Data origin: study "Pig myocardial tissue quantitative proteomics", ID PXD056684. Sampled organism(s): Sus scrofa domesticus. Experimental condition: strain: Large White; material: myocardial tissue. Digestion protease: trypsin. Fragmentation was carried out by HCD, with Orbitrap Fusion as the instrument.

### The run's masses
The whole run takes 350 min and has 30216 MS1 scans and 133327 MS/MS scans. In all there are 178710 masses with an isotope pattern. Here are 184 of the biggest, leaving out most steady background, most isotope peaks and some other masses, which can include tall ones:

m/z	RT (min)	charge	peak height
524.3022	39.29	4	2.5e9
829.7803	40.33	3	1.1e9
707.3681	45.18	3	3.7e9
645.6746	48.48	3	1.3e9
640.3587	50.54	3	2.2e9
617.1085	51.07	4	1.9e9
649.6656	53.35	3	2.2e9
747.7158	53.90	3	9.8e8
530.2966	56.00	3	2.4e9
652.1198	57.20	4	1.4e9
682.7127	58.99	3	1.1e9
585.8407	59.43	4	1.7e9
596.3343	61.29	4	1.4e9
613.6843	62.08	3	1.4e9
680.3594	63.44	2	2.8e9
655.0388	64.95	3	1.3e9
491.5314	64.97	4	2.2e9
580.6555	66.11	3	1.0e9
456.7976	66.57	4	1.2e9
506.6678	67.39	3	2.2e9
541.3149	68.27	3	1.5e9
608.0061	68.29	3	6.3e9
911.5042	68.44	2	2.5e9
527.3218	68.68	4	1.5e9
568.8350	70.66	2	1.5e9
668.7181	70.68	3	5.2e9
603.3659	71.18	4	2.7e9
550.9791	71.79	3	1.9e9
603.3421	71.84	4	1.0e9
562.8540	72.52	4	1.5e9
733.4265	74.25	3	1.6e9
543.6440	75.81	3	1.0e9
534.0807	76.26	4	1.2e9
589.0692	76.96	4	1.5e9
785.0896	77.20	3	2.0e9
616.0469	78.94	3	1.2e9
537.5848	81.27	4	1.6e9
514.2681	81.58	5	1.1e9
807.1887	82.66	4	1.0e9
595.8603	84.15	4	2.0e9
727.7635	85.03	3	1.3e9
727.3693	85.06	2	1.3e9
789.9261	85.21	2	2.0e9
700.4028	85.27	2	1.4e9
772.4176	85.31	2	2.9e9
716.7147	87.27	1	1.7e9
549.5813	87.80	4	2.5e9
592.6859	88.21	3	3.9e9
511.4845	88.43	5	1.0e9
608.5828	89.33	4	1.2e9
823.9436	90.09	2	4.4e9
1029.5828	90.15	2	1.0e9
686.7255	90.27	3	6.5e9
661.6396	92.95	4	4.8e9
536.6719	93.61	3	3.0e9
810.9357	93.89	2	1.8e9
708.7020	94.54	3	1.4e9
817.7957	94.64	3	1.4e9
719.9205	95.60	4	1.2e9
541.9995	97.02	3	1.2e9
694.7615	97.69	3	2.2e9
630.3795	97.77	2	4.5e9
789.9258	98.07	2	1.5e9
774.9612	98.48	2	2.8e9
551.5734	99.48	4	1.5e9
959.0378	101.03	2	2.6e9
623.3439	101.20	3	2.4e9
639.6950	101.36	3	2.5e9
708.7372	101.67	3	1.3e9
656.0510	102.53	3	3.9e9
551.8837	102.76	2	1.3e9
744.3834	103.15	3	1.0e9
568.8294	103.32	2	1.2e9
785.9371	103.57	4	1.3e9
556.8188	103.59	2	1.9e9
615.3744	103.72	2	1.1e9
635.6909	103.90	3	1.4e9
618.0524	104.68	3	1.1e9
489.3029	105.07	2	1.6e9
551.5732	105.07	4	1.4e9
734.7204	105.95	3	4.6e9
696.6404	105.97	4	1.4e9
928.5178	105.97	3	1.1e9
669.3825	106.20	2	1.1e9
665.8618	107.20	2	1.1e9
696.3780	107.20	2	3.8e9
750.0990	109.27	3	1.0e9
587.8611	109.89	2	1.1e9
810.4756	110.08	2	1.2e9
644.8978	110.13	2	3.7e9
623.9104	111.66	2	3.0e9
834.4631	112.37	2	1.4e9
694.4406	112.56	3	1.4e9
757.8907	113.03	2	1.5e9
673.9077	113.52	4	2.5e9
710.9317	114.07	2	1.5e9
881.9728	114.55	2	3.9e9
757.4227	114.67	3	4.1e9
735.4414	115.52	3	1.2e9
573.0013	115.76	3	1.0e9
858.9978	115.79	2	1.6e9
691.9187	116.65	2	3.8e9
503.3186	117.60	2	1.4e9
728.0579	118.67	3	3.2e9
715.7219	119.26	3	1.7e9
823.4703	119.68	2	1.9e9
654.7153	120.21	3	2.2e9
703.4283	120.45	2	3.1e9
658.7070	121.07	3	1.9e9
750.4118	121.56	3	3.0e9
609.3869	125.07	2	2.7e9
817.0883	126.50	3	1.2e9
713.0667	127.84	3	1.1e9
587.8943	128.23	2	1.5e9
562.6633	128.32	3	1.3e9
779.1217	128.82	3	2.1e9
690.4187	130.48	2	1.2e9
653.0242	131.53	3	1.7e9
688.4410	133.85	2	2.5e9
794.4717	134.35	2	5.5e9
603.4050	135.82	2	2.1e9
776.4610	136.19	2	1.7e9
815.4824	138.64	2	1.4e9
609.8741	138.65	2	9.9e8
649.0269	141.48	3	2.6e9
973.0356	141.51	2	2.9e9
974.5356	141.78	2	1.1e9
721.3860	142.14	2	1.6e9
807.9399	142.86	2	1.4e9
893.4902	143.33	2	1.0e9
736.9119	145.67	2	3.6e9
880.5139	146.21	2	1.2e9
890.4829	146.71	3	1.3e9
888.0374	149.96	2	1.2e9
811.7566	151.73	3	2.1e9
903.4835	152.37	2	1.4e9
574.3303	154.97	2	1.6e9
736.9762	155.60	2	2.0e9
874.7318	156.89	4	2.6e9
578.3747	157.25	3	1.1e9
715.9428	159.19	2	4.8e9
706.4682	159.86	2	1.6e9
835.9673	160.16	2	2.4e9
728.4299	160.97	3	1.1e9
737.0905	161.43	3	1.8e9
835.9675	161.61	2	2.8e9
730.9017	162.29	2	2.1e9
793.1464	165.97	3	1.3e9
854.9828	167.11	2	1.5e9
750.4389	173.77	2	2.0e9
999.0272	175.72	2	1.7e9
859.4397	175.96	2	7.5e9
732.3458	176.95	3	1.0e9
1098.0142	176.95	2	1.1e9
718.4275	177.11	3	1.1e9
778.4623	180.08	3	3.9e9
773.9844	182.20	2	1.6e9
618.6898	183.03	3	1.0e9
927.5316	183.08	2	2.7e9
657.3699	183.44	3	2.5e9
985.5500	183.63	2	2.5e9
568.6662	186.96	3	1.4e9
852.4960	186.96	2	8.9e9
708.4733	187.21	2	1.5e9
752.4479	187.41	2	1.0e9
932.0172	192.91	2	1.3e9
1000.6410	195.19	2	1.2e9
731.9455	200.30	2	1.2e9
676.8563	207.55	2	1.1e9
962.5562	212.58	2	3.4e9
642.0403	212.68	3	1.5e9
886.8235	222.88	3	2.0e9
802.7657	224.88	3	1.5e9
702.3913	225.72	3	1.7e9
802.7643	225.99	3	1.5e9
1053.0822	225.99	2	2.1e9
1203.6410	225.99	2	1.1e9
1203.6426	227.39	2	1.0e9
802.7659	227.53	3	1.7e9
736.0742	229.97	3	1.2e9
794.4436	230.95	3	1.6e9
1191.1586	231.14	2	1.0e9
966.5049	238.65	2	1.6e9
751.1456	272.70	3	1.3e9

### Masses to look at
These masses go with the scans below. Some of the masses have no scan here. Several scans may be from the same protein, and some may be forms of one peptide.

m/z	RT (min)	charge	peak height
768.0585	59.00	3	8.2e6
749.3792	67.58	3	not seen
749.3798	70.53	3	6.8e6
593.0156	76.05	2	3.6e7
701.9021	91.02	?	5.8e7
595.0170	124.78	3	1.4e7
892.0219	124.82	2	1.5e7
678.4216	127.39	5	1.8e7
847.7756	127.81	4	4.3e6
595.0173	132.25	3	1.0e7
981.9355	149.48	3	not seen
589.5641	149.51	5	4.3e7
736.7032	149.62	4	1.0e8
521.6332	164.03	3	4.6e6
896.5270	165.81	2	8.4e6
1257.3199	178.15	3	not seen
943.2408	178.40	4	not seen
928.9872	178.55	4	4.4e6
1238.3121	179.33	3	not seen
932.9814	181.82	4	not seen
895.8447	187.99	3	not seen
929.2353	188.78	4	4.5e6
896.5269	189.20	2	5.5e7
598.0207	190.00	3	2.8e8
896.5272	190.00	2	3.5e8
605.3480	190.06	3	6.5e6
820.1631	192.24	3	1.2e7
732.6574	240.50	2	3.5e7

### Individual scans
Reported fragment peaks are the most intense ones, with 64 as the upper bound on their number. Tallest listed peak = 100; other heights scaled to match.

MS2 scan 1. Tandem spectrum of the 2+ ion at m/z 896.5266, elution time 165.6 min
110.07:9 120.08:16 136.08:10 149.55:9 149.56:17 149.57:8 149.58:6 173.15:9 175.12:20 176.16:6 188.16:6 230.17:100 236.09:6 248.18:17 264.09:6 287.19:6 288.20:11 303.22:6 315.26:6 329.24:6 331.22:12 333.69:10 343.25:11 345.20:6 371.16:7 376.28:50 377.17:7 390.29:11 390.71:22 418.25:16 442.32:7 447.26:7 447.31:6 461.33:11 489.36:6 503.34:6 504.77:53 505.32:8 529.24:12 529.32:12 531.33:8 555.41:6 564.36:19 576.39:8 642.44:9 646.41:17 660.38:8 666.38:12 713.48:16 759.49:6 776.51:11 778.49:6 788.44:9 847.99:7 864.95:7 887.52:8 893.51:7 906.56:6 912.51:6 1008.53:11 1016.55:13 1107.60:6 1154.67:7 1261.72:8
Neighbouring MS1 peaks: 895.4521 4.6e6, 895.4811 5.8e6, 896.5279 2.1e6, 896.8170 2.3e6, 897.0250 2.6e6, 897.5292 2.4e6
Explained peaks: 376.28 [y1 +K[TMT6plex]] | 489.36 [y2 +L] | 576.39 [y3 +S] | 776.51 [y5 +SL] | 1261.72 [y10] | 331.22 [b1 +[TMT6plex]-T] | 418.25 [b2 +S] | 531.33 [b3 +L] | 660.38 [b4 +E] | 788.44 [b6 +GA] | 1016.55 [b8 +LD] | 303.22 [a1] | 503.34 [a3] | 887.52 [prec-H2O 2+] | 230.17 [intact tag]
Match: [TMT6plex]-TSLEGALDSLSLK[TMT6plex]
Conf.: firm, 99%

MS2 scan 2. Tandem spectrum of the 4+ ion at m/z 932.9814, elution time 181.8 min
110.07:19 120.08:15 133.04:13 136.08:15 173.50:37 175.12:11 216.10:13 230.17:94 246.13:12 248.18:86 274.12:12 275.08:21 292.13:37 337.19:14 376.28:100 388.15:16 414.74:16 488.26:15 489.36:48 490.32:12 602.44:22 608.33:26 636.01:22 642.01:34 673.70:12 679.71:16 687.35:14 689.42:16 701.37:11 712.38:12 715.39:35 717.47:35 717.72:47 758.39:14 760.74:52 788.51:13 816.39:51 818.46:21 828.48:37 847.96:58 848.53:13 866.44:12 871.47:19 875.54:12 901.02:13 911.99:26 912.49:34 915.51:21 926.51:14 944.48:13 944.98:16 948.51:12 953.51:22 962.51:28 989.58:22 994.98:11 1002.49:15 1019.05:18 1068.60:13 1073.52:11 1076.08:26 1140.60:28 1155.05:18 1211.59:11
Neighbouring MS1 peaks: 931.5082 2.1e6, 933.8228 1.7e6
Explained peaks: 376.28 [y1 +K[TMT6plex]] | 490.32 [y2 +N] | 689.42 [y4 +AQ] | 818.46 [y5 +E] | 1068.60 [y7 +HL] | 715.39 [b5] | 828.48 [b6 +L] | 915.51 [b7 +S] | 110.07 [Imm-H] | 230.17 [intact tag]
Match: [TMT6plex]-AAQSQLSQGDLVVAIDGVNTDTM[Oxidation]THLEAQNK[TMT6plex]
Conf.: good, 90%
Looks chimeric with: [TMT6plex]-EEQAEPDGTEEADK[TMT6plex]SAYLM[Oxidation]GLNSADLLK[TMT6plex] (4+, m/z 932.73): 488.26 [b2] | 489.36 [y2] | 602.44 [y3] | 687.35 [b4] | 717.47 [y4] | 788.51 [y5] | 816.39 [b5] | 875.54 [y6] | 989.58 [y7]

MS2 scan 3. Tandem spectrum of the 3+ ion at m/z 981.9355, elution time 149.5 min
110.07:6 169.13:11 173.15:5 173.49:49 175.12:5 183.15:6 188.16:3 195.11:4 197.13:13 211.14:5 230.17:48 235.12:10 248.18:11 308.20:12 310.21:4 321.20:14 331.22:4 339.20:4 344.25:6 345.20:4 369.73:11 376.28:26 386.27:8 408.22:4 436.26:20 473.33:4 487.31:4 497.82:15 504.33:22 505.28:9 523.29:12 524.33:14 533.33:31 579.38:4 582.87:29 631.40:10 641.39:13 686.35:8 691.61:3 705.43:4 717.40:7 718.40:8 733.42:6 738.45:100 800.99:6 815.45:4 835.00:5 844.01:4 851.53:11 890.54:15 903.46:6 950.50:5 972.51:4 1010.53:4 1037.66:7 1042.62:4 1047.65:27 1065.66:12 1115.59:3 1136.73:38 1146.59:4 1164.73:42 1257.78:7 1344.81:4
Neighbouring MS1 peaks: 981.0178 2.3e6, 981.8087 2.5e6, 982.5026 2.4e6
Explained peaks: 376.28 [y1 +K[TMT6plex]] | 504.33 [y2 +Q] | 641.39 [y3 +H] | 321.20 [y3 2+] | 738.45 [y4 +P] | 369.73 [y4 2+] | 851.53 [y5 +I] | 1047.65 [y7 +PV] | 524.33 [y7 2+] | 1257.78 [y9 +PL] | 1344.81 [y10 +S] | 890.54 [y14 2+] | 386.27 [b1 +[TMT6plex]-R] | 497.82 [b7 2+] | 1065.66 [b8 +A] | 533.33 [b8 2+] | 1164.73 [b9 +V] | 582.87 [b9 2+] | 631.40 [b10 2+ +P] | 844.01 [b14 2+] | 487.31 [y2-NH3] | 579.38 [b3-NH3] | 835.00 [b14-H2O 2+] | 1037.66 [a8] | 1136.73 [a9] | 169.13 [internal VP-CO] | 183.15 [internal PI-CO] | 195.11 [internal PP] | 197.13 [internal VP] | 211.14 [internal PI] | 235.12 [internal PH] | 308.20 [internal PIP] | 310.21 [internal LPV] | 339.20 [internal PIQ] | 436.26 [internal PPIQ] | 523.29 [internal PPIQS] | 110.07 [Imm-H] | 230.17 [intact tag]
Match: [TMT6plex]-RPIPISTAVPPIQSPLPVIPHQK[TMT6plex]
Conf.: firm, 99%

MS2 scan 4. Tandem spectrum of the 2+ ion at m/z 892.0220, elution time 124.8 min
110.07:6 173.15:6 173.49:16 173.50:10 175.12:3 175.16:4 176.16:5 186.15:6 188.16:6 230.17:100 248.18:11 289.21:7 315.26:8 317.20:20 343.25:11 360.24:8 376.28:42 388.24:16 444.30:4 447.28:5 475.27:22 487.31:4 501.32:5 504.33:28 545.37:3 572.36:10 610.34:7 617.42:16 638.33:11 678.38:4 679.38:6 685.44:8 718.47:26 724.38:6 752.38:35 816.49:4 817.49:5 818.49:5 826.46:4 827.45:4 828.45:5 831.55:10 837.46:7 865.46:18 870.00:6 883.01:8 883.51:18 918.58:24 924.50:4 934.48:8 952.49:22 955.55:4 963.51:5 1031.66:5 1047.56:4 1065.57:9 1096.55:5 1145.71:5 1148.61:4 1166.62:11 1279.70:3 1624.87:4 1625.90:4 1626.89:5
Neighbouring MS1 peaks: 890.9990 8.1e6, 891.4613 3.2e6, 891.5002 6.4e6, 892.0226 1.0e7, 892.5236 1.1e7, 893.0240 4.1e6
Explained peaks: 376.28 [y1 +K[TMT6plex]] | 504.33 [y2 +Q] | 617.42 [y3 +L] | 718.47 [y4 +T] | 831.55 [y5 +L] | 918.58 [y6 +S] | 1031.66 [y7 +L] | 1145.71 [y8 +N] | 317.20 [b1 +[TMT6plex]-S] | 388.24 [b2 +A] | 475.27 [b3 +S] | 638.33 [b4 +Y] | 752.38 [b5 +N] | 865.46 [b6 +L] | 952.49 [b7 +S] | 1065.57 [b8 +L] | 1166.62 [b9 +T] | 1279.70 [b10 +L] | 487.31 [y2-NH3] | 934.48 [b7-H2O] | 1047.56 [b8-H2O] | 1148.61 [b9-H2O] | 289.21 [a1] | 360.24 [a2] | 447.28 [a3] | 610.34 [a4] | 724.38 [a5] | 837.46 [a6] | 924.50 [a7] | 883.01 [prec-H2O 2+] | 883.51 [prec-NH3 2+] | 230.17 [intact tag]
Match: [TMT6plex]-SASYNLSLTLQK[TMT6plex]
Conf.: firm, 99%

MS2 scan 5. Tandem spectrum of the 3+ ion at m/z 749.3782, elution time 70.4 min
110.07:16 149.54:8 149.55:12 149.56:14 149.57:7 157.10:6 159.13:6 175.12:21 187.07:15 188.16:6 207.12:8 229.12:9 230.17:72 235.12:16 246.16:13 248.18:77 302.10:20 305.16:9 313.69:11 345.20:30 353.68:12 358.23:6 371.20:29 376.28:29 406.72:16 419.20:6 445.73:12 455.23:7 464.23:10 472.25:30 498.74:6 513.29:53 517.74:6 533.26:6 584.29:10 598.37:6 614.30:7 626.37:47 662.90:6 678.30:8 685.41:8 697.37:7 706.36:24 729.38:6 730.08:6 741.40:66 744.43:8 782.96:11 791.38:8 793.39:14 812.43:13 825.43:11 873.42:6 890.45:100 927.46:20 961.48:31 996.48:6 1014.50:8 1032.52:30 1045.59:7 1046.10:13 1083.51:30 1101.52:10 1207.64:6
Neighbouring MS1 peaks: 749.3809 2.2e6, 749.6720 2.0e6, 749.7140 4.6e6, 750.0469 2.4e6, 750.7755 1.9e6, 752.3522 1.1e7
Explained peaks: 175.12 [y1 +R] | 246.16 [y2 +A] | 472.25 [y4 +PE] | 305.16 [y5 2+ +H] | 706.36 [y6 +P] | 353.68 [y6 2+] | 793.39 [y7 +S] | 890.45 [y8 +P] | 445.73 [y8 2+] | 961.48 [y9 +A] | 1032.52 [y10 +A] | 345.20 [b1 +[TMT6plex]-D] | 513.29 [b3 +PA] | 626.37 [b4 +L] | 741.40 [b5 +D] | 812.43 [b6 +A] | 927.46 [b7 +N[Deamidated]] | 1014.50 [b8 +S] | 1101.52 [b9 +S] | 455.23 [y4-NH3] | 873.42 [y8-NH3] | 996.48 [b8-H2O] | 1083.51 [b9-H2O] | 598.37 [a4] | 187.07 [internal DA] | 207.12 [internal PH-CO] | 229.12 [internal LD] | 235.12 [internal PH] | 302.10 [internal DAN[Deamidated]] | 419.20 [internal PSPH] | 110.07 [Imm-H] | 230.17 [intact tag]
Match: [TMT6plex]-DPALDAN[Deamidated]SSLAAPSPHPEAR
Conf.: firm, 99%

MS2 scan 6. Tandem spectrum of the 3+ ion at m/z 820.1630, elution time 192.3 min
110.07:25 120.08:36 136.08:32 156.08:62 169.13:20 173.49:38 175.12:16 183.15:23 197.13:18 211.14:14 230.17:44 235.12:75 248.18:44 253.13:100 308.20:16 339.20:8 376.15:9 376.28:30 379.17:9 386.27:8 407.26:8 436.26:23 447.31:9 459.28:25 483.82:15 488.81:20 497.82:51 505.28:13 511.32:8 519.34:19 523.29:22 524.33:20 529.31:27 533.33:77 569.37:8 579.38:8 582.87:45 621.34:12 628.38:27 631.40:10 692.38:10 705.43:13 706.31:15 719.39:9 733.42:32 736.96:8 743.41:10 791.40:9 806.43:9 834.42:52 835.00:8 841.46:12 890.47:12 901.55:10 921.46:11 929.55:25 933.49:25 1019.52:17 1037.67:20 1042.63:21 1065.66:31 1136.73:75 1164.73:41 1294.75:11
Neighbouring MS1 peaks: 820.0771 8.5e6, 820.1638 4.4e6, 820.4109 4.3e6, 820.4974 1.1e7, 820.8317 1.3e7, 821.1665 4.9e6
Relative to scan 3, this peptide measures about 485.32 Da lighter. The peaks in common include that scan's b1, b7 2+, b8, b8 2+, b9, b9 2+ and b10 2+. Shifted by that mass: that scan's y3 to 156.08 (y1 here), y4 to 253.13 (y2 here).
Explained peaks: 156.08 [y1 +H] | 253.13 [y2 +P] | 1294.75 [y12] | 386.27 [b1 +[TMT6plex]-R] | 497.82 [b7 2+] | 1065.66 [b8 +A] | 533.33 [b8 2+] | 1164.73 [b9 +V] | 582.87 [b9 2+] | 631.40 [b10 2+ +P] | 235.12 [y2-H2O] | 579.38 [b3-NH3] | 488.81 [b7-H2O 2+] | 524.33 [b8-H2O 2+] | 835.00 [b14-H2O 2+] | 1037.67 [a8] | 1136.73 [a9] | 308.20 [internal PIP] | 339.20 [internal PIQ] | 407.26 [internal VPPI] | 436.26 [internal PPIQ] | 523.29 [internal PPIQS] | 110.07 [Imm-H] | 230.17 [intact tag]
Match: [TMT6plex]-RPIPISTAVPPIQSPLPVIPH
Conf.: good, 90%

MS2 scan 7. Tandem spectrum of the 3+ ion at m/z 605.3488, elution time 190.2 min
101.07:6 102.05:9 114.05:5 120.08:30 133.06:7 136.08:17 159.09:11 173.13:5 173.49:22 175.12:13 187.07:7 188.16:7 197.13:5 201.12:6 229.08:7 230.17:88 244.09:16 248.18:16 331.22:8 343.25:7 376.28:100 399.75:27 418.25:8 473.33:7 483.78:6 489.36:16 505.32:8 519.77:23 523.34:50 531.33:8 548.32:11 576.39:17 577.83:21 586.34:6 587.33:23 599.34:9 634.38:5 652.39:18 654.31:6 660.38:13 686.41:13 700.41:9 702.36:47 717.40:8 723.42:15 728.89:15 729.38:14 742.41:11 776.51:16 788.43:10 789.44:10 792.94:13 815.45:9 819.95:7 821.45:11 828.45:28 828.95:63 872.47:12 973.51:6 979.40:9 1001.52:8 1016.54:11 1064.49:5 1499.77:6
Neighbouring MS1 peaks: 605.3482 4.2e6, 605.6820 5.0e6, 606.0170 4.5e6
Relative to scan 1, this peptide measures about 21.99 Da heavier. Recurring here: scan 1's b2, b3, b4, b6, y1, y2, y3 and y5.
Explained peaks: 376.28 [y1 +K[TMT6plex]] | 489.36 [y2 +L] | 576.39 [y3 +S] | 776.51 [y5 +SL] | 577.83 [y9 2+] | 742.41 [y12 2+ +SLE] | 331.22 [b1 +[TMT6plex]-T] | 418.25 [b2 +S] | 531.33 [b3 +L] | 660.38 [b4 +E] | 717.40 [b5 +G] | 788.43 [b6 +A] | 599.34 [prec-H2O 3+] | 102.05 [Imm-E] | 230.17 [intact tag] | 789.44 [b6 iso1]
Match: [TMT6plex]-TSLEGALDSLSLK[TMT6plex], carrying a sodium ion in place of a proton (+21.982 Da) at an undetermined site
Conf.: good, 90%

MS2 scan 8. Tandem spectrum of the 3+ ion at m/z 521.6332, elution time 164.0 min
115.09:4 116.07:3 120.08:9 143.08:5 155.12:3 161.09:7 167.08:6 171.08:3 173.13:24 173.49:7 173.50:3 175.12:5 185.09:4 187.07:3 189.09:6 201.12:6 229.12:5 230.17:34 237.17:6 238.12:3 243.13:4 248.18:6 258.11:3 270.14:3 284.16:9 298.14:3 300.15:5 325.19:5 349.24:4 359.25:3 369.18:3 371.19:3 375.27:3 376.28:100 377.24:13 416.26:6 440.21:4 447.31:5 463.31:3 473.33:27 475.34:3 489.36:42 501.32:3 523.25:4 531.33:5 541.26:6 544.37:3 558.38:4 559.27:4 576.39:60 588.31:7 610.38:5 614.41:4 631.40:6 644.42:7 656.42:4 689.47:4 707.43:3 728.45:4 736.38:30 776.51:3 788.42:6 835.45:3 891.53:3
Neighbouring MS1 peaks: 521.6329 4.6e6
Compared with scan 1, the neutral mass is about 229.16 Da lighter. Shared peaks include that scan's y1, y2, y3 and y5. Moved by the same mass: scan 1's b2 to 189.09, b6 to 559.27.
Explained peaks: 376.28 [y1 +K[TMT6plex]] | 489.36 [y2 +L] | 576.39 [y3 +S] | 689.47 [y4 +L] | 776.51 [y5 +S] | 891.53 [y6 +D] | 189.09 [b2 +TS] | 559.27 [b6] | 359.25 [y1-NH3] | 558.38 [y3-H2O] | 171.08 [b2-H2O] | 284.16 [b3-H2O] | 541.26 [b6-H2O] | 161.09 [a2] | 173.13 [internal SL-CO] | 187.07 [internal EG] | 201.12 [internal SL] | 229.12 [internal LD] | 243.13 [internal LE] | 258.11 [internal EGA] | 300.15 [internal LEG] | 371.19 [internal LEGA] | 230.17 [intact tag]
Match: TSLEGALDSLSLK[TMT6plex]
Conf.: firm, 99%

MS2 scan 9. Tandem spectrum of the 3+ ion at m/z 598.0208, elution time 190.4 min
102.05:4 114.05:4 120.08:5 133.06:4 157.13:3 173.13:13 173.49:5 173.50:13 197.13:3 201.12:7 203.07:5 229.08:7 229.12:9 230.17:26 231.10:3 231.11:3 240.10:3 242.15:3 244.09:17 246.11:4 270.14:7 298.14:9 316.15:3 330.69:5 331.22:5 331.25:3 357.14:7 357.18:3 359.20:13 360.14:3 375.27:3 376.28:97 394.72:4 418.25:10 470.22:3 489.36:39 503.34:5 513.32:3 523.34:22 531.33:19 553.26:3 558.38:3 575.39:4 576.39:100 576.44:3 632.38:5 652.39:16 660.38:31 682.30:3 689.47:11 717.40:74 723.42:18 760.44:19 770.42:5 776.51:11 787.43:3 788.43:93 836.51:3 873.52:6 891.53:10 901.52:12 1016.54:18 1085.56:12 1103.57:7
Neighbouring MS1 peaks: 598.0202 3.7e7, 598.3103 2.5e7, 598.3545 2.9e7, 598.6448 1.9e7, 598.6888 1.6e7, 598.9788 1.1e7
The same neutral mass as scan 1, at another charge, but 25 min later. Shared peaks include scan 1's b3, b4, b6, b8, y1, y2, y3 and y5.
Explained peaks: 376.28 [y1 +K[TMT6plex]] | 489.36 [y2 +L] | 576.39 [y3 +S] | 689.47 [y4 +L] | 776.51 [y5 +S] | 891.53 [y6 +D] | 331.22 [b1 +[TMT6plex]-T] | 418.25 [b2 +S] | 531.33 [b3 +L] | 660.38 [b4 +E] | 717.40 [b5 +G] | 788.43 [b6 +A] | 901.52 [b7 +L] | 1016.54 [b8 +D] | 1103.57 [b9 +S] | 558.38 [y3-H2O] | 873.52 [y6-H2O] | 513.32 [b3-H2O] | 770.42 [b6-H2O] | 1085.56 [b9-H2O] | 503.34 [a3] | 632.38 [a4] | 760.44 [a6] | 173.13 [internal SL-CO] | 201.12 [internal SL] | 203.07 [internal DS] | 229.12 [internal LD] | 242.15 [internal GAL] | 298.14 [internal LDS-H2O] | 316.15 [internal LDS] | 357.18 [internal GALD] | 102.05 [Imm-E] | 230.17 [intact tag]
Match: [TMT6plex]-TSLEGALDSLSLK[TMT6plex]
Conf.: firm, 99%

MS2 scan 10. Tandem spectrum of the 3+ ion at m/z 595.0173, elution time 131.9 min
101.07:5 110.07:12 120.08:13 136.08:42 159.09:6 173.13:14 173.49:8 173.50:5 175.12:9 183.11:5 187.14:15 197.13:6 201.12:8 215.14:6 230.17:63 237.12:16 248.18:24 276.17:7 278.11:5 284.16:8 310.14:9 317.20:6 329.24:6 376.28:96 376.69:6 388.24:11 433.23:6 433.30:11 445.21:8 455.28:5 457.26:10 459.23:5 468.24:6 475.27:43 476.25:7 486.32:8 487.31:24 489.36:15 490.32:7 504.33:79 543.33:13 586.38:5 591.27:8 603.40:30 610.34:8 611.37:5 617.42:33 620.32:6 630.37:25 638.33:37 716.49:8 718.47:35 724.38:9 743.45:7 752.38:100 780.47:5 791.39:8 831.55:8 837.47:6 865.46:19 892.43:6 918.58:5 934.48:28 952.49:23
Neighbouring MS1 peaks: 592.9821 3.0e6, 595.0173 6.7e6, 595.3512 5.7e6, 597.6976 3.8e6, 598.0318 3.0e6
Same neutral mass as scan 4, at another charge, but 7 min later. Recurring here: scan 4's b6, b7, y1, y2, y3, y4, y5 and y6.
Explained peaks: 376.28 [y1 +K[TMT6plex]] | 504.33 [y2 +Q] | 617.42 [y3 +L] | 718.47 [y4 +T] | 831.55 [y5 +L] | 918.58 [y6 +S] | 317.20 [b1 +[TMT6plex]-S] | 388.24 [b2 +A] | 475.27 [b3 +S] | 638.33 [b4 +Y] | 752.38 [b5 +N] | 865.46 [b6 +L] | 952.49 [b7 +S] | 486.32 [y2-H2O] | 487.31 [y2-NH3] | 457.26 [b3-H2O] | 620.32 [b4-H2O] | 934.48 [b7-H2O] | 610.34 [a4] | 724.38 [a5] | 837.47 [a6] | 173.13 [internal LS-CO] | 183.11 [internal LS-H2O] | 187.14 [internal LT-CO] | 197.13 [internal LT-H2O] | 201.12 [internal LS] | 215.14 [internal LT] | 278.11 [internal YN] | 101.07 [Imm-Q] | 136.08 [Imm-Y] | 230.17 [intact tag]
Match: [TMT6plex]-SASYNLSLTLQK[TMT6plex]
Conf.: firm, 99%

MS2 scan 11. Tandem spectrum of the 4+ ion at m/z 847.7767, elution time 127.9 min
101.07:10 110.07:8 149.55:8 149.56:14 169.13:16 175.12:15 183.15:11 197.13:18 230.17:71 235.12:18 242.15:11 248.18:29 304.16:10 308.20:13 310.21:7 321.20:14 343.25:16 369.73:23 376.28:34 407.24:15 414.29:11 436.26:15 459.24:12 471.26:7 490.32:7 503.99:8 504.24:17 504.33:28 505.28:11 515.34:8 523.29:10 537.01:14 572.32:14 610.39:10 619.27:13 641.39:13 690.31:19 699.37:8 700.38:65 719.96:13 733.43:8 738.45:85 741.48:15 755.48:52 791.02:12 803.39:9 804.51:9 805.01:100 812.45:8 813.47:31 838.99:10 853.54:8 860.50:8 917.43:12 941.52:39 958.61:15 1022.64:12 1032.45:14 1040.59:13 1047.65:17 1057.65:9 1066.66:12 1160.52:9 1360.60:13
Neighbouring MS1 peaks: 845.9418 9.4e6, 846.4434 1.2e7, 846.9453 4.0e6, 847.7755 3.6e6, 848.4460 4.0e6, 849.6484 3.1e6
Compared with scan 3, this peptide measures about 444.29 Da heavier. Recurring here: scan 3's y1, y2, y3, y3 2+, y4, y4 2+ and y7. Shifted by that mass, divided by the ion's charge: scan 3's b7 2+ to 719.96 (b9 2+ here), b8 2+ to 755.48 (b10 2+ here), b9 2+ to 805.01 (b11 2+ here), b10 2+ to 853.54 (b12 2+ here).
Explained peaks: 376.28 [y1 +K[TMT6plex]] | 504.33 [y2 +Q] | 641.39 [y3 +H] | 321.20 [y3 2+] | 738.45 [y4 +P] | 369.73 [y4 2+] | 1047.65 [y7 +PVI] | 719.96 [b9 2+] | 755.48 [b10 2+ +A] | 503.99 [b10 3+] | 805.01 [b11 2+ +V] | 537.01 [b11 3+] | 853.54 [b12 2+ +P] | 958.61 [b14 2+ +PI] | 1022.64 [b15 2+ +Q] | 1057.65 [b16-NH3 2+] | 308.20 [internal PIP] | 310.21 [internal LPV] | 436.26 [internal PPIQ] | 523.29 [internal PPIQS] | 101.07 [Imm-Q] | 110.07 [Imm-H] | 230.17 [intact tag]
Match: [TMT6plex]-SK[TMT6plex]RPIPISTAVPPIQSPLPVIPHQK[TMT6plex]
Conf.: good, 90%

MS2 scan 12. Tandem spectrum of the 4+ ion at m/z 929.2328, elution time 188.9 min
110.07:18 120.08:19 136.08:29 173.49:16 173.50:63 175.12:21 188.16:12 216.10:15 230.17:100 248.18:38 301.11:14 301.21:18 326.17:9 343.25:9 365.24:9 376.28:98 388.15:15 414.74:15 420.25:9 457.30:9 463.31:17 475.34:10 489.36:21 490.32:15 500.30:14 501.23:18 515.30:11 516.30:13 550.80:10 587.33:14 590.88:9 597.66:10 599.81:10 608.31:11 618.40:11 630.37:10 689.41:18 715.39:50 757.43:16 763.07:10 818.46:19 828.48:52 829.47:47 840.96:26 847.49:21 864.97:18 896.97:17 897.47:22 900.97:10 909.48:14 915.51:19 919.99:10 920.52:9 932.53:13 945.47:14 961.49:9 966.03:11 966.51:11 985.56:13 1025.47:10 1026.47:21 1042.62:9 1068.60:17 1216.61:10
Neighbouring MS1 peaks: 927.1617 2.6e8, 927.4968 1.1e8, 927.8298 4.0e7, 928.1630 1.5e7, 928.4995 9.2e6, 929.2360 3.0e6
Explained peaks: 376.28 [y1 +K[TMT6plex]] | 490.32 [y2 +N] | 689.41 [y4 +AQ] | 818.46 [y5 +E] | 1068.60 [y7 +HL] | 301.21 [b1 +[TMT6plex]-A] | 500.30 [b3 +AQ] | 587.33 [b4 +S] | 715.39 [b5 +Q] | 828.48 [b6 +L] | 915.51 [b7 +S] | 301.11 [internal QGD] | 388.15 [internal SQGD] | 110.07 [Imm-H] | 230.17 [intact tag]
Match: [TMT6plex]-AAQSQLSQGDLVVAIDGVN[Deamidated]TDTMTHLEAQNK[TMT6plex]
Conf.: tentative, 50%
Other candidates: [TMT6plex]-AAQSQLSQGDLVVAIDGVNTDTMTHLEAQNK[TMT6plex] isolated at M+1, speculative, 25%
A deamidated peptide is hard to tell from a heavier isotope of the unmodified one.

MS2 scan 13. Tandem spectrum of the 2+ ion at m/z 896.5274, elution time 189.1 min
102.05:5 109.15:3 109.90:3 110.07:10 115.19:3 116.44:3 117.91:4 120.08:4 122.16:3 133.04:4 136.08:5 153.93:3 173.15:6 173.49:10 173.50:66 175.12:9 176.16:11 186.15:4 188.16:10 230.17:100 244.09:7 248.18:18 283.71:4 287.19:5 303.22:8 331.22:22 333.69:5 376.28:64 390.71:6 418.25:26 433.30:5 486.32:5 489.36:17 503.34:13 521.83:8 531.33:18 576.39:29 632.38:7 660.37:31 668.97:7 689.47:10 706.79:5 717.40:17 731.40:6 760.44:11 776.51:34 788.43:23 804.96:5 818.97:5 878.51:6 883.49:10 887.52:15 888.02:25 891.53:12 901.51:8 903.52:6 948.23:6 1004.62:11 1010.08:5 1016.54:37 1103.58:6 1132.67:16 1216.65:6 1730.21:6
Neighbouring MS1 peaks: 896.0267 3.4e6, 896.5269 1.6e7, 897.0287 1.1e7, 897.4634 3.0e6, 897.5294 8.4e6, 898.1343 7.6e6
The same neutral mass as scan 9, at another charge. Shared peaks include scan 9's b8, b9, y1, y2, y3, y4, y5 and y6.
Explained peaks: 376.28 [y1 +K[TMT6plex]] | 489.36 [y2 +L] | 576.39 [y3 +S] | 689.47 [y4 +L] | 776.51 [y5 +S] | 891.53 [y6 +D] | 1004.62 [y7 +L] | 1132.67 [y9 +GA] | 331.22 [b1 +[TMT6plex]-T] | 418.25 [b2 +S] | 531.33 [b3 +L] | 660.37 [b4 +E] | 717.40 [b5 +G] | 788.43 [b6 +A] | 901.51 [b7 +L] | 1016.54 [b8 +D] | 1103.58 [b9 +S] | 1216.65 [b10 +L] | 303.22 [a1] | 503.34 [a3] | 632.38 [a4] | 760.44 [a6] | 887.52 [prec-H2O 2+] | 102.05 [Imm-E] | 230.17 [intact tag] | 888.02 [prec-H2O 2+ iso1]
Match: [TMT6plex]-TSLEGALDSLSLK[TMT6plex]
Conf.: firm, 99%

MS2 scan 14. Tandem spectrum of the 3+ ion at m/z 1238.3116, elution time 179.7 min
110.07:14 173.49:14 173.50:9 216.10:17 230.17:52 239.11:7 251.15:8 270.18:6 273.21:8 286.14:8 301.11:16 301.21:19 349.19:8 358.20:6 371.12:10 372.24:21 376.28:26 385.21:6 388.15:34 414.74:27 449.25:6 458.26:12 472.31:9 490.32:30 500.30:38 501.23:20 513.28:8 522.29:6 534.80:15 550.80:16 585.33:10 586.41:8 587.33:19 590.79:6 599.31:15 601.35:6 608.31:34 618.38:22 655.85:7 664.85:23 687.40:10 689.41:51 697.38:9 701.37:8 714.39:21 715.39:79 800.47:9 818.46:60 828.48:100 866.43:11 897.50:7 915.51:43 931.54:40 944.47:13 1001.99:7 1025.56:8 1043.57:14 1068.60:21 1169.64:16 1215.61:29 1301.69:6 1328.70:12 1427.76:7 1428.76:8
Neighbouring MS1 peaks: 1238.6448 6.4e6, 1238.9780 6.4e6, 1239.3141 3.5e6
Against scan 2, the neutral mass is about 15.98 Da lighter. Shared peaks include that scan's b5, b6, b7, y1, y2, y4, y5 and y7.
Explained peaks: 376.28 [y1 +K[TMT6plex]] | 490.32 [y2 +N] | 618.38 [y3 +Q] | 689.41 [y4 +A] | 818.46 [y5 +E] | 931.54 [y6 +L] | 1068.60 [y7 +H] | 534.80 [y7 2+] | 1169.64 [y8 +T] | 585.33 [y8 2+] | 701.37 [y10 2+ +TM] | 866.43 [y13 2+ +NTD] | 944.47 [y15 2+ +GV] | 1001.99 [y16 2+ +D] | 301.21 [b1 +[TMT6plex]-A] | 372.24 [b2 +A] | 500.30 [b3 +Q] | 587.33 [b4 +S] | 715.39 [b5 +Q] | 828.48 [b6 +L] | 915.51 [b7 +S] | 1043.57 [b8 +Q] | 1215.61 [b10 +GD] | 1328.70 [b11 +L] | 1427.76 [b12 +V] | 601.35 [y3-NH3] | 697.38 [b5-H2O] | 897.50 [b7-H2O] | 1025.56 [b8-H2O] | 273.21 [a1] | 472.31 [a3] | 687.40 [a5] | 216.10 [internal QS] | 239.11 [internal TH] | 251.15 [internal HL] | 270.18 [internal VVA] | 286.14 [internal GDL] | 301.11 [internal QGD] | 385.21 [internal GDLV] | 388.15 [internal SQGD] | 110.07 [Imm-H] | 230.17 [intact tag] | 1428.76 [b12 iso1]
Match: [TMT6plex]-AAQSQLSQGDLVVAIDGVNTDTMTHLEAQNK[TMT6plex]
Conf.: firm, 99%

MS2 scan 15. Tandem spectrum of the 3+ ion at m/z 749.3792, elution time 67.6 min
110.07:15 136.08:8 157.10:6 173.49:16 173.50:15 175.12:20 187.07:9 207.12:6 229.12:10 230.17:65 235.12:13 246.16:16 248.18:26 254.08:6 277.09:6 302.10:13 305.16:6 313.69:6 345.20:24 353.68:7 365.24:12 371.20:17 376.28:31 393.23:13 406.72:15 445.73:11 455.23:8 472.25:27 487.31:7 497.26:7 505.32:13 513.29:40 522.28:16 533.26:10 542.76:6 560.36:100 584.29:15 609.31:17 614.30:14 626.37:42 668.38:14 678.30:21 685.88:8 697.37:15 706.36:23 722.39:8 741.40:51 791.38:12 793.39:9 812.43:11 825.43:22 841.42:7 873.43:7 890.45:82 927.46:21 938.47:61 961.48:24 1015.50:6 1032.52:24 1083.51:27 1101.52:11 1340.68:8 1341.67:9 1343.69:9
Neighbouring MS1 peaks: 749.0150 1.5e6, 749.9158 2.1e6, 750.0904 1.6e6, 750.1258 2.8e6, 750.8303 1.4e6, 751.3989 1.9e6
The same precursor as scan 5, but 3 min earlier. Recurring here: scan 5's y5 2+, y6, y6 2+, y7, y8, y8 2+, y9 and y10.
Explained peaks: 175.12 [y1 +R] | 246.16 [y2 +A] | 472.25 [y4 +PE] | 609.31 [y5 +H] | 305.16 [y5 2+] | 706.36 [y6 +P] | 353.68 [y6 2+] | 793.39 [y7 +S] | 890.45 [y8 +P] | 445.73 [y8 2+] | 961.48 [y9 +A] | 1032.52 [y10 +A] | 345.20 [b1 +[TMT6plex]-D] | 513.29 [b3 +PA] | 626.37 [b4 +L] | 741.40 [b5 +D] | 812.43 [b6 +A] | 927.46 [b7 +N[Deamidated]] | 1101.52 [b9 +SS] | 455.23 [y4-NH3] | 873.43 [y8-NH3] | 1015.50 [y10-NH3] | 1083.51 [b9-H2O] | 187.07 [internal DA] | 207.12 [internal PH-CO] | 229.12 [internal LD] | 235.12 [internal PH] | 302.10 [internal DAN[Deamidated]] | 110.07 [Imm-H] | 230.17 [intact tag]
Match: [TMT6plex]-DPALDAN[Deamidated]SSLAAPSPHPEAR
Conf.: firm, 99%

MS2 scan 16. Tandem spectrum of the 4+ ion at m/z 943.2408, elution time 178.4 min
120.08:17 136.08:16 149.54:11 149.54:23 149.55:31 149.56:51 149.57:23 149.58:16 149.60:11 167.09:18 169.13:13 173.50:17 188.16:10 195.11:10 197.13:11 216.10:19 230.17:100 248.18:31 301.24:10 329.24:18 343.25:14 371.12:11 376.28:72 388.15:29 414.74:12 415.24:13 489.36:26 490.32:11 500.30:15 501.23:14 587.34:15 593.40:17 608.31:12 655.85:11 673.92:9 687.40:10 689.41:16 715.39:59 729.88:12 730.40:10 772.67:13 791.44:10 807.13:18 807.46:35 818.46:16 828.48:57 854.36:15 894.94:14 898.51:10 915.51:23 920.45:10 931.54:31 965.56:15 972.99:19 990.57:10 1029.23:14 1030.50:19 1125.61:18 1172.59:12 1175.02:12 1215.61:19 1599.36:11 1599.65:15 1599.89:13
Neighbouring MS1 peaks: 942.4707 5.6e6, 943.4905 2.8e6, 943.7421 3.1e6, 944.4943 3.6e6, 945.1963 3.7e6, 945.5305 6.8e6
Compared with scan 14, the neutral mass is about 57.02 Da heavier. The peaks in common include that scan's b6, b7, b10, y1, y2, y4, y5 and y6. Moved by the same mass, divided by the ion's charge: that scan's y7 to 1125.61, y10 2+ to 729.88, y13 2+ to 894.94, y15 2+ to 972.99, y16 2+ to 1030.50.
Explained peaks: 376.28 [y1 +K[TMT6plex]] | 490.32 [y2 +N] | 689.41 [y4 +AQ] | 818.46 [y5 +E] | 931.54 [y6 +L] | 1125.61 [y7 +H[Carbamidomethyl]] | 729.88 [y10 2+ +TMT] | 894.94 [y13 2+ +NTD] | 972.99 [y15 2+ +GV] | 1030.50 [y16 2+ +D] | 500.30 [b3 +[TMT6plex]-AAQ] | 587.34 [b4 +S] | 715.39 [b5 +Q] | 828.48 [b6 +L] | 915.51 [b7 +S] | 1215.61 [b10 +QGD] | 687.40 [a5] | 388.15 [internal SQGD] | 230.17 [intact tag]
Match: [TMT6plex]-AAQSQLSQGDLVVAIDGVNTDTMTH[Carbamidomethyl]LEAQNK[TMT6plex]
Conf.: fair, 75%

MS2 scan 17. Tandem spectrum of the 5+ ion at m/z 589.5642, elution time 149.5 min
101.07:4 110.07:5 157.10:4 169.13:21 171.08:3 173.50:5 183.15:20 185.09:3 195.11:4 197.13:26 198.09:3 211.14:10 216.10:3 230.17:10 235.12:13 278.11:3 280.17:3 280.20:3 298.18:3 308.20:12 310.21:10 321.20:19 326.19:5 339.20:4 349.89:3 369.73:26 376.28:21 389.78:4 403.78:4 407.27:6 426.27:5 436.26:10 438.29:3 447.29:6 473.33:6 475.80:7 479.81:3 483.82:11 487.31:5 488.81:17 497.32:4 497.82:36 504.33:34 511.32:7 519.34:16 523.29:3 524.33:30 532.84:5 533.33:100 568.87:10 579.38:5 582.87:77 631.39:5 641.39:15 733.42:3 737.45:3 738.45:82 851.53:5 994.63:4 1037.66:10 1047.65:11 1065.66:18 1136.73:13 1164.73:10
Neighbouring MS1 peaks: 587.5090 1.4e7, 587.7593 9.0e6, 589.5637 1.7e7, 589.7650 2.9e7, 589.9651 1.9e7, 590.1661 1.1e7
The same neutral mass as scan 3, in a different charge state and at about the same time. Shared peaks include scan 3's y2, y3, y3 2+, y4, y4 2+, y5, y7 and y7 2+.
Explained peaks: 376.28 [y1 +K[TMT6plex]] | 504.33 [y2 +Q] | 641.39 [y3 +H] | 321.20 [y3 2+] | 738.45 [y4 +P] | 369.73 [y4 2+] | 851.53 [y5 +I] | 426.27 [y5 2+] | 475.80 [y6 2+ +V] | 1047.65 [y7 +P] | 524.33 [y7 2+] | 349.89 [y7 3+] | 403.78 [b5 2+] | 447.29 [b6 2+ +S] | 994.63 [b7 +T] | 497.82 [b7 2+] | 1065.66 [b8 +A] | 533.33 [b8 2+] | 1164.73 [b9 +V] | 582.87 [b9 2+] | 631.39 [b10 2+ +P] | 487.31 [y2-NH3] | 579.38 [b3-NH3] | 438.29 [b6-H2O 2+] | 488.81 [b7-H2O 2+] | 1037.66 [a8] | 1136.73 [a9] | 157.10 [internal SP-CO] | 169.13 [internal VP-CO] | 183.15 [internal PI-CO] | 185.09 [internal SP] | 195.11 [internal PP] | 197.13 [internal VP] | 198.09 [internal QS-H2O] | 211.14 [internal PI] | 216.10 [internal QS] | 235.12 [internal PH] | 280.17 [internal PIS-H2O] | 298.18 [internal PIS] | 308.20 [internal PIP] | 310.21 [internal LPV] | 339.20 [internal PIQ] | 407.27 [internal VPPI] | 436.26 [internal PPIQ] | 523.29 [internal PPIQS] | 101.07 [Imm-Q] | 110.07 [Imm-H] | 230.17 [intact tag]
Match: [TMT6plex]-RPIPISTAVPPIQSPLPVIPHQK[TMT6plex]
Conf.: firm, 99%

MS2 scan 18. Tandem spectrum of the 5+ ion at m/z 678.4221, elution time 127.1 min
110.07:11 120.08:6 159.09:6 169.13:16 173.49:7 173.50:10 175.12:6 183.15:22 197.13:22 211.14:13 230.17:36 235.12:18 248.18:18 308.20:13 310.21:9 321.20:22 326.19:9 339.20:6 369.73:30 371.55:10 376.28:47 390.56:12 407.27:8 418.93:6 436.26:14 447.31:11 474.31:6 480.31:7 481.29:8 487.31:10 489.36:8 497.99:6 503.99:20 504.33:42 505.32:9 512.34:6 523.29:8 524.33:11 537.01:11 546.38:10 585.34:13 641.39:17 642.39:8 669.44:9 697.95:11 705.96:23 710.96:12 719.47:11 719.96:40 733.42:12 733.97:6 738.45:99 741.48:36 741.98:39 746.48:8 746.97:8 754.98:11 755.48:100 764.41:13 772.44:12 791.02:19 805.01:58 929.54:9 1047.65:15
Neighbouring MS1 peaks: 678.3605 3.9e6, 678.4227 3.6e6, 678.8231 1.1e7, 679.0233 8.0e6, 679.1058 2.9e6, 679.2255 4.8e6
Same neutral mass as scan 11, at another charge. The peaks in common include that scan's b11 3+, y1, y2, y3, y3 2+, y4, y4 2+ and y7.
Explained peaks: 376.28 [y1 +K[TMT6plex]] | 504.33 [y2 +Q] | 641.39 [y3 +H] | 321.20 [y3 2+] | 738.45 [y4 +P] | 369.73 [y4 2+] | 1047.65 [y7 +PVI] | 524.33 [y7 2+] | 669.44 [b8 2+] | 719.96 [b9 2+ +T] | 480.31 [b9 3+] | 755.48 [b10 2+ +A] | 503.99 [b10 3+] | 805.01 [b11 2+ +V] | 537.01 [b11 3+] | 487.31 [y2-NH3] | 512.34 [b5-NH3 2+] | 710.96 [b9-H2O 2+] | 746.48 [b10-H2O 2+] | 746.97 [b10-NH3 2+] | 169.13 [internal VP-CO] | 183.15 [internal PI-CO] | 197.13 [internal VP] | 211.14 [internal PI] | 235.12 [internal PH] | 308.20 [internal PIP] | 310.21 [internal LPV] | 339.20 [internal PIQ] | 407.27 [internal VPPI] | 436.26 [internal PPIQ] | 523.29 [internal PPIQS] | 110.07 [Imm-H] | 230.17 [intact tag]
Match: [TMT6plex]-SK[TMT6plex]RPIPISTAVPPIQSPLPVIPHQK[TMT6plex]
Conf.: good, 90%

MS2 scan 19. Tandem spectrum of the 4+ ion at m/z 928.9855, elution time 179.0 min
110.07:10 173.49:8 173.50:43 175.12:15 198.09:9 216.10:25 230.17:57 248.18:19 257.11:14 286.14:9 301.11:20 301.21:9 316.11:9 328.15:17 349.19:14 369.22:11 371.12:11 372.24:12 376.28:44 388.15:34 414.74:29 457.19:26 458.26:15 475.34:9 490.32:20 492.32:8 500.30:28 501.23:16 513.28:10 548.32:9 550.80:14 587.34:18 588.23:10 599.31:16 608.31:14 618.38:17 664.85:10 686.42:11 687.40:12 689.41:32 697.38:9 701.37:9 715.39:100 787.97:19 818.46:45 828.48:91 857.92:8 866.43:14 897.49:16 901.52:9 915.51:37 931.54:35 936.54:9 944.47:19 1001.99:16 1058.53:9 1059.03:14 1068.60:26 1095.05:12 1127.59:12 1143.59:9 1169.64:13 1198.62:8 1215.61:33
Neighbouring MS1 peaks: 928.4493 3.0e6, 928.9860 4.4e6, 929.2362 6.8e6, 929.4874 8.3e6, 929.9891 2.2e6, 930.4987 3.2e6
Same neutral mass as scan 14, at another charge. The peaks in common include scan 14's y5, y6, y7, y8, y10 2+, y13 2+, y15 2+ and y16 2+.
Explained peaks: 376.28 [y1 +K[TMT6plex]] | 490.32 [y2 +N] | 618.38 [y3 +Q] | 689.41 [y4 +A] | 818.46 [y5 +E] | 931.54 [y6 +L] | 1068.60 [y7 +H] | 1169.64 [y8 +T] | 701.37 [y10 2+ +TM] | 866.43 [y13 2+ +NTD] | 944.47 [y15 2+ +GV] | 1001.99 [y16 2+ +D] | 1058.53 [y17 2+ +I] | 1143.59 [y19 2+ +VA] | 301.21 [b1 +[TMT6plex]-A] | 372.24 [b2 +A] | 500.30 [b3 +Q] | 587.34 [b4 +S] | 715.39 [b5 +Q] | 828.48 [b6 +L] | 915.51 [b7 +S] | 1215.61 [b10 +QGD] | 857.92 [y13-NH3 2+] | 697.38 [b5-H2O] | 897.49 [b7-H2O] | 687.40 [a5] | 198.09 [internal QS-H2O] | 216.10 [internal QS] | 286.14 [internal GDL] | 301.11 [internal QGD] | 388.15 [internal SQGD] | 110.07 [Imm-H] | 230.17 [intact tag] | 1059.03 [y17 2+ iso1]
Match: [TMT6plex]-AAQSQLSQGDLVVAIDGVNTDTMTHLEAQNK[TMT6plex]
Conf.: firm, 99%

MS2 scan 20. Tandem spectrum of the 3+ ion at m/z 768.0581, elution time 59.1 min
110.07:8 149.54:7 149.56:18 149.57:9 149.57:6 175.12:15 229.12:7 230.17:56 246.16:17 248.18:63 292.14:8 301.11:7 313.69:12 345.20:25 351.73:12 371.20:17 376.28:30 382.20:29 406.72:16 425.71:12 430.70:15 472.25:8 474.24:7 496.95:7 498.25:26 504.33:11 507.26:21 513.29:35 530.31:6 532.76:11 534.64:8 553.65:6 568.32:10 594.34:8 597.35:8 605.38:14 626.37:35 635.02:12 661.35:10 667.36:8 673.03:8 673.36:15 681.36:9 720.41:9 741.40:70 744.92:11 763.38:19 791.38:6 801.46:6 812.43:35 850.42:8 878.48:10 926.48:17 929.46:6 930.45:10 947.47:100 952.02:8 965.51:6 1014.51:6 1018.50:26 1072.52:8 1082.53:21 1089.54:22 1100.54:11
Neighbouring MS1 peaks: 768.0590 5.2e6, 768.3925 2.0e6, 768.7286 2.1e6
Against scan 15, this peptide measures about 56.04 Da heavier. Shared peaks include scan 15's b1, b3, b4, b5, b6, y1, y2 and y4.
Explained peaks: 175.12 [y1 +R] | 246.16 [y2 +A] | 472.25 [y4 +PE] | 763.38 [y6 +PH[Carbamidomethyl]] | 382.20 [y6 2+] | 850.42 [y7 +S] | 425.71 [y7 2+] | 947.47 [y8 +P] | 474.24 [y8 2+] | 1018.50 [y9 +A] | 1089.54 [y10 +A] | 345.20 [b1 +[TMT6plex]-D] | 513.29 [b3 +PA] | 626.37 [b4 +L] | 741.40 [b5 +D] | 812.43 [b6 +A] | 926.48 [b7 +N] | 1100.54 [b9 +SS] | 929.46 [y8-H2O] | 930.45 [y8-NH3] | 1072.52 [y10-NH3] | 1082.53 [b9-H2O] | 229.12 [internal LD] | 292.14 [internal PH[Carbamidomethyl]] | 301.11 [internal DAN] | 110.07 [Imm-H] | 230.17 [intact tag]
Match: [TMT6plex]-DPALDANSSLAAPSPH[Carbamidomethyl]PEAR
Conf.: fair, 75%

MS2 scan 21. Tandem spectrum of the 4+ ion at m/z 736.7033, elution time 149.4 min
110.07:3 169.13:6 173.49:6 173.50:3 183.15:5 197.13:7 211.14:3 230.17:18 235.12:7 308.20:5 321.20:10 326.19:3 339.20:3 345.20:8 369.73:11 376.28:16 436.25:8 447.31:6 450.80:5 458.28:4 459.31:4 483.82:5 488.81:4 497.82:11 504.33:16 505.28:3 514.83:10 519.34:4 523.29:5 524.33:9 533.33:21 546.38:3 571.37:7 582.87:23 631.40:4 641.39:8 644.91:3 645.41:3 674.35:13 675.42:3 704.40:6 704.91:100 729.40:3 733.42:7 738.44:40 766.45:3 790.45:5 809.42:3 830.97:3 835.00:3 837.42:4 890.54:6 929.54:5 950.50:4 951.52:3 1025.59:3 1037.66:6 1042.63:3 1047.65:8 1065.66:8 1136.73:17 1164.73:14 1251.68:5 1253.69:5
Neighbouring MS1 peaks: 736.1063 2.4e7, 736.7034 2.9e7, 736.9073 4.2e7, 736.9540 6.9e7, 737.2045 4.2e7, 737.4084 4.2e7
The same neutral mass as scan 17, in a different charge state and at about the same time. The peaks in common include that scan's y1, y2, y3, y3 2+, y4, y4 2+, y7 and y7 2+.
Explained peaks: 376.28 [y1 +K[TMT6plex]] | 504.33 [y2 +Q] | 641.39 [y3 +H] | 321.20 [y3 2+] | 738.44 [y4 +P] | 369.73 [y4 2+] | 1047.65 [y7 +PVI] | 524.33 [y7 2+] | 890.54 [y14 2+] | 497.82 [b7 2+] | 1065.66 [b8 +A] | 533.33 [b8 2+] | 1164.73 [b9 +V] | 582.87 [b9 2+] | 631.40 [b10 2+ +P] | 488.81 [b7-H2O 2+] | 835.00 [b14-H2O 2+] | 1037.66 [a8] | 1136.73 [a9] | 308.20 [internal PIP] | 339.20 [internal PIQ] | 436.25 [internal PPIQ] | 523.29 [internal PPIQS] | 110.07 [Imm-H] | 230.17 [intact tag]
Match: [TMT6plex]-RPIPISTAVPPIQSPLPVIPHQK[TMT6plex]
Conf.: good, 90%

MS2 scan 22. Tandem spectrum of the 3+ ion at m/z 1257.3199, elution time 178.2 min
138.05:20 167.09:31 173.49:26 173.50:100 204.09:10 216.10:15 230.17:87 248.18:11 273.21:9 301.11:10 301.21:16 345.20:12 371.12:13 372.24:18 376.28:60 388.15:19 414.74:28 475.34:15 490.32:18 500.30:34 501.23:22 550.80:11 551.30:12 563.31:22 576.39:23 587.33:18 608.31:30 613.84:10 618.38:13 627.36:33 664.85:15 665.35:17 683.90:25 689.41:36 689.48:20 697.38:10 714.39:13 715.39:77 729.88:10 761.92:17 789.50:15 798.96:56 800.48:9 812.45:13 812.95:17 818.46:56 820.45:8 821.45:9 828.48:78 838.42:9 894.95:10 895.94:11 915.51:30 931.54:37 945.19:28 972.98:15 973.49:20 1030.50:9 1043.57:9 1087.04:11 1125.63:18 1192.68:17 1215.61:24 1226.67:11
Against scan 14, this peptide measures about 57.02 Da heavier. Recurring here: scan 14's b8, b10, y1, y2, y3, y4, y5 and y6. Shifted by that mass, divided by the ion's charge: scan 14's y7 to 1125.63, y7 2+ to 563.31, y8 to 1226.67, y8 2+ to 613.84, y10 2+ to 729.88.
Explained peaks: 376.28 [y1 +K[TMT6plex]] | 490.32 [y2 +N] | 618.38 [y3 +Q] | 689.41 [y4 +A] | 818.46 [y5 +E] | 931.54 [y6 +L] | 1125.63 [y7 +H[Carbamidomethyl]] | 563.31 [y7 2+] | 1226.67 [y8 +T] | 613.84 [y8 2+] | 729.88 [y10 2+ +TM] | 894.95 [y13 2+ +NTD] | 972.98 [y15 2+ +GV] | 1030.50 [y16 2+ +D] | 1087.04 [y17 2+ +I] | 301.21 [b1 +[TMT6plex]-A] | 372.24 [b2 +A] | 500.30 [b3 +Q] | 587.33 [b4 +S] | 715.39 [b5 +Q] | 828.48 [b6 +L] | 915.51 [b7 +S] | 1043.57 [b8 +Q] | 1215.61 [b10 +GD] | 697.38 [b5-H2O] | 273.21 [a1] | 800.48 [a6] | 216.10 [internal QS] | 301.11 [internal QGD] | 388.15 [internal SQGD] | 230.17 [intact tag] | 973.49 [y15 2+ iso1]
Match: [TMT6plex]-AAQSQLSQGDLVVAIDGVNTDTMTH[Carbamidomethyl]LEAQNK[TMT6plex]
Conf.: good, 90%

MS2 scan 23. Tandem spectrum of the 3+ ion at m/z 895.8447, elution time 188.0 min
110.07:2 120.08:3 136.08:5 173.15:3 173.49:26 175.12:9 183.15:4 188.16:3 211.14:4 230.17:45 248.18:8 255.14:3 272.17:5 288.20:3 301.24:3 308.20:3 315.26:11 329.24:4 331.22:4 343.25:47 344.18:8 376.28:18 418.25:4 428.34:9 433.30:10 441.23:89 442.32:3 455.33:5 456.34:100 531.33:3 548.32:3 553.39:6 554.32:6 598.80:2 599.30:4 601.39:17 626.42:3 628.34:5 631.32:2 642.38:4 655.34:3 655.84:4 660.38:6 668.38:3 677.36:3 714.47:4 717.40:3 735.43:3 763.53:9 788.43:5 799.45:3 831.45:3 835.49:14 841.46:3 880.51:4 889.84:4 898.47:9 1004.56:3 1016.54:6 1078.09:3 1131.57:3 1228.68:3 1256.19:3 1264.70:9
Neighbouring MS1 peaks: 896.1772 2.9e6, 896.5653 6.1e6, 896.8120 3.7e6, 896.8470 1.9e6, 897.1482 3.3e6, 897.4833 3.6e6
Explained peaks: none
Match: no confident match

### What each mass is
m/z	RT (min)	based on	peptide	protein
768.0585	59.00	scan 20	[TMT6plex]-DPALDANSSLAAPSPH[Carbamidomethyl]PEAR (uncertain)	LIM domain binding 3 (A0A4X1VGV3), if the peptide is right
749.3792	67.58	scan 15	[TMT6plex]-DPALDAN[Deamidated]SSLAAPSPHPEAR	LIM domain binding 3 (A0A4X1VGV3)
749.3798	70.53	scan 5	[TMT6plex]-DPALDAN[Deamidated]SSLAAPSPHPEAR	LIM domain binding 3 (A0A4X1VGV3)
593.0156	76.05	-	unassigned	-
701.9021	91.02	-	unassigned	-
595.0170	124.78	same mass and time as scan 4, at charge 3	[TMT6plex]-SASYNLSLTLQK[TMT6plex]	LIM domain binding 3 (A0A4X1VGV3)
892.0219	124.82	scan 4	[TMT6plex]-SASYNLSLTLQK[TMT6plex]	LIM domain binding 3 (A0A4X1VGV3)
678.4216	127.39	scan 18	[TMT6plex]-SK[TMT6plex]RPIPISTAVPPIQSPLPVIPHQK[TMT6plex]	LIM domain binding 3 (A0A4X1VGV3)
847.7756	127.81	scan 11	[TMT6plex]-SK[TMT6plex]RPIPISTAVPPIQSPLPVIPHQK[TMT6plex]	LIM domain binding 3 (A0A4X1VGV3)
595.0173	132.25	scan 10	[TMT6plex]-SASYNLSLTLQK[TMT6plex]	LIM domain binding 3 (A0A4X1VGV3)
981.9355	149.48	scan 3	[TMT6plex]-RPIPISTAVPPIQSPLPVIPHQK[TMT6plex]	LIM domain binding 3 (A0A4X1VGV3)
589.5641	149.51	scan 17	[TMT6plex]-RPIPISTAVPPIQSPLPVIPHQK[TMT6plex]	LIM domain binding 3 (A0A4X1VGV3)
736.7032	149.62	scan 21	[TMT6plex]-RPIPISTAVPPIQSPLPVIPHQK[TMT6plex]	LIM domain binding 3 (A0A4X1VGV3)
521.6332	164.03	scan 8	TSLEGALDSLSLK[TMT6plex]	LIM domain binding 3 (A0A4X1VGV3)
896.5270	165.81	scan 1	[TMT6plex]-TSLEGALDSLSLK[TMT6plex]	LIM domain binding 3 (A0A4X1VGV3)
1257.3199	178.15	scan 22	[TMT6plex]-AAQSQLSQGDLVVAIDGVNTDTMTH[Carbamidomethyl]LEAQNK[TMT6plex]	LIM domain binding 3 (A0A4X1VGV3)
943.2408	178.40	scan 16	[TMT6plex]-AAQSQLSQGDLVVAIDGVNTDTMTH[Carbamidomethyl]LEAQNK[TMT6plex] (uncertain)	LIM domain binding 3 (A0A4X1VGV3), if the peptide is right
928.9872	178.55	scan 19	[TMT6plex]-AAQSQLSQGDLVVAIDGVNTDTMTHLEAQNK[TMT6plex]	LIM domain binding 3 (A0A4X1VGV3)
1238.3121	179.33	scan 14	[TMT6plex]-AAQSQLSQGDLVVAIDGVNTDTMTHLEAQNK[TMT6plex]	LIM domain binding 3 (A0A4X1VGV3)
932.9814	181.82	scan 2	[TMT6plex]-AAQSQLSQGDLVVAIDGVNTDTM[Oxidation]THLEAQNK[TMT6plex]	LIM domain binding 3 (A0A4X1VGV3)
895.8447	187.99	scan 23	unassigned	-
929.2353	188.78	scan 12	[TMT6plex]-AAQSQLSQGDLVVAIDGVN[Deamidated]TDTMTHLEAQNK[TMT6plex] (only a guess)	LIM domain binding 3 (A0A4X1VGV3), if the peptide is right
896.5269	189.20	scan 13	[TMT6plex]-TSLEGALDSLSLK[TMT6plex]	LIM domain binding 3 (A0A4X1VGV3)
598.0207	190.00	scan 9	[TMT6plex]-TSLEGALDSLSLK[TMT6plex]	LIM domain binding 3 (A0A4X1VGV3)
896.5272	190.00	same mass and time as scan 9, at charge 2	[TMT6plex]-TSLEGALDSLSLK[TMT6plex]	LIM domain binding 3 (A0A4X1VGV3)
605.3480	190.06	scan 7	[TMT6plex]-TSLEGALDSLSLK[TMT6plex] + a sodium ion in place of a proton (+21.982 Da) (site open)	LIM domain binding 3 (A0A4X1VGV3)
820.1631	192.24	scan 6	[TMT6plex]-RPIPISTAVPPIQSPLPVIPH	LIM domain binding 3 (A0A4X1VGV3)
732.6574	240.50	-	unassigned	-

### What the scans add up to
- Scans 1, 2, 3, 4, 5, 6, 7, 8, 9, 10, 11, 13, 14, 15, 17, 18, 19, 21 and 22: 7 peptides of LIM domain binding 3 (A0A4X1VGV3). These scans cover residues 38-68, 71-127 and 172-184 of its 713 residues. Scans 12, 16 and 20 may belong here too.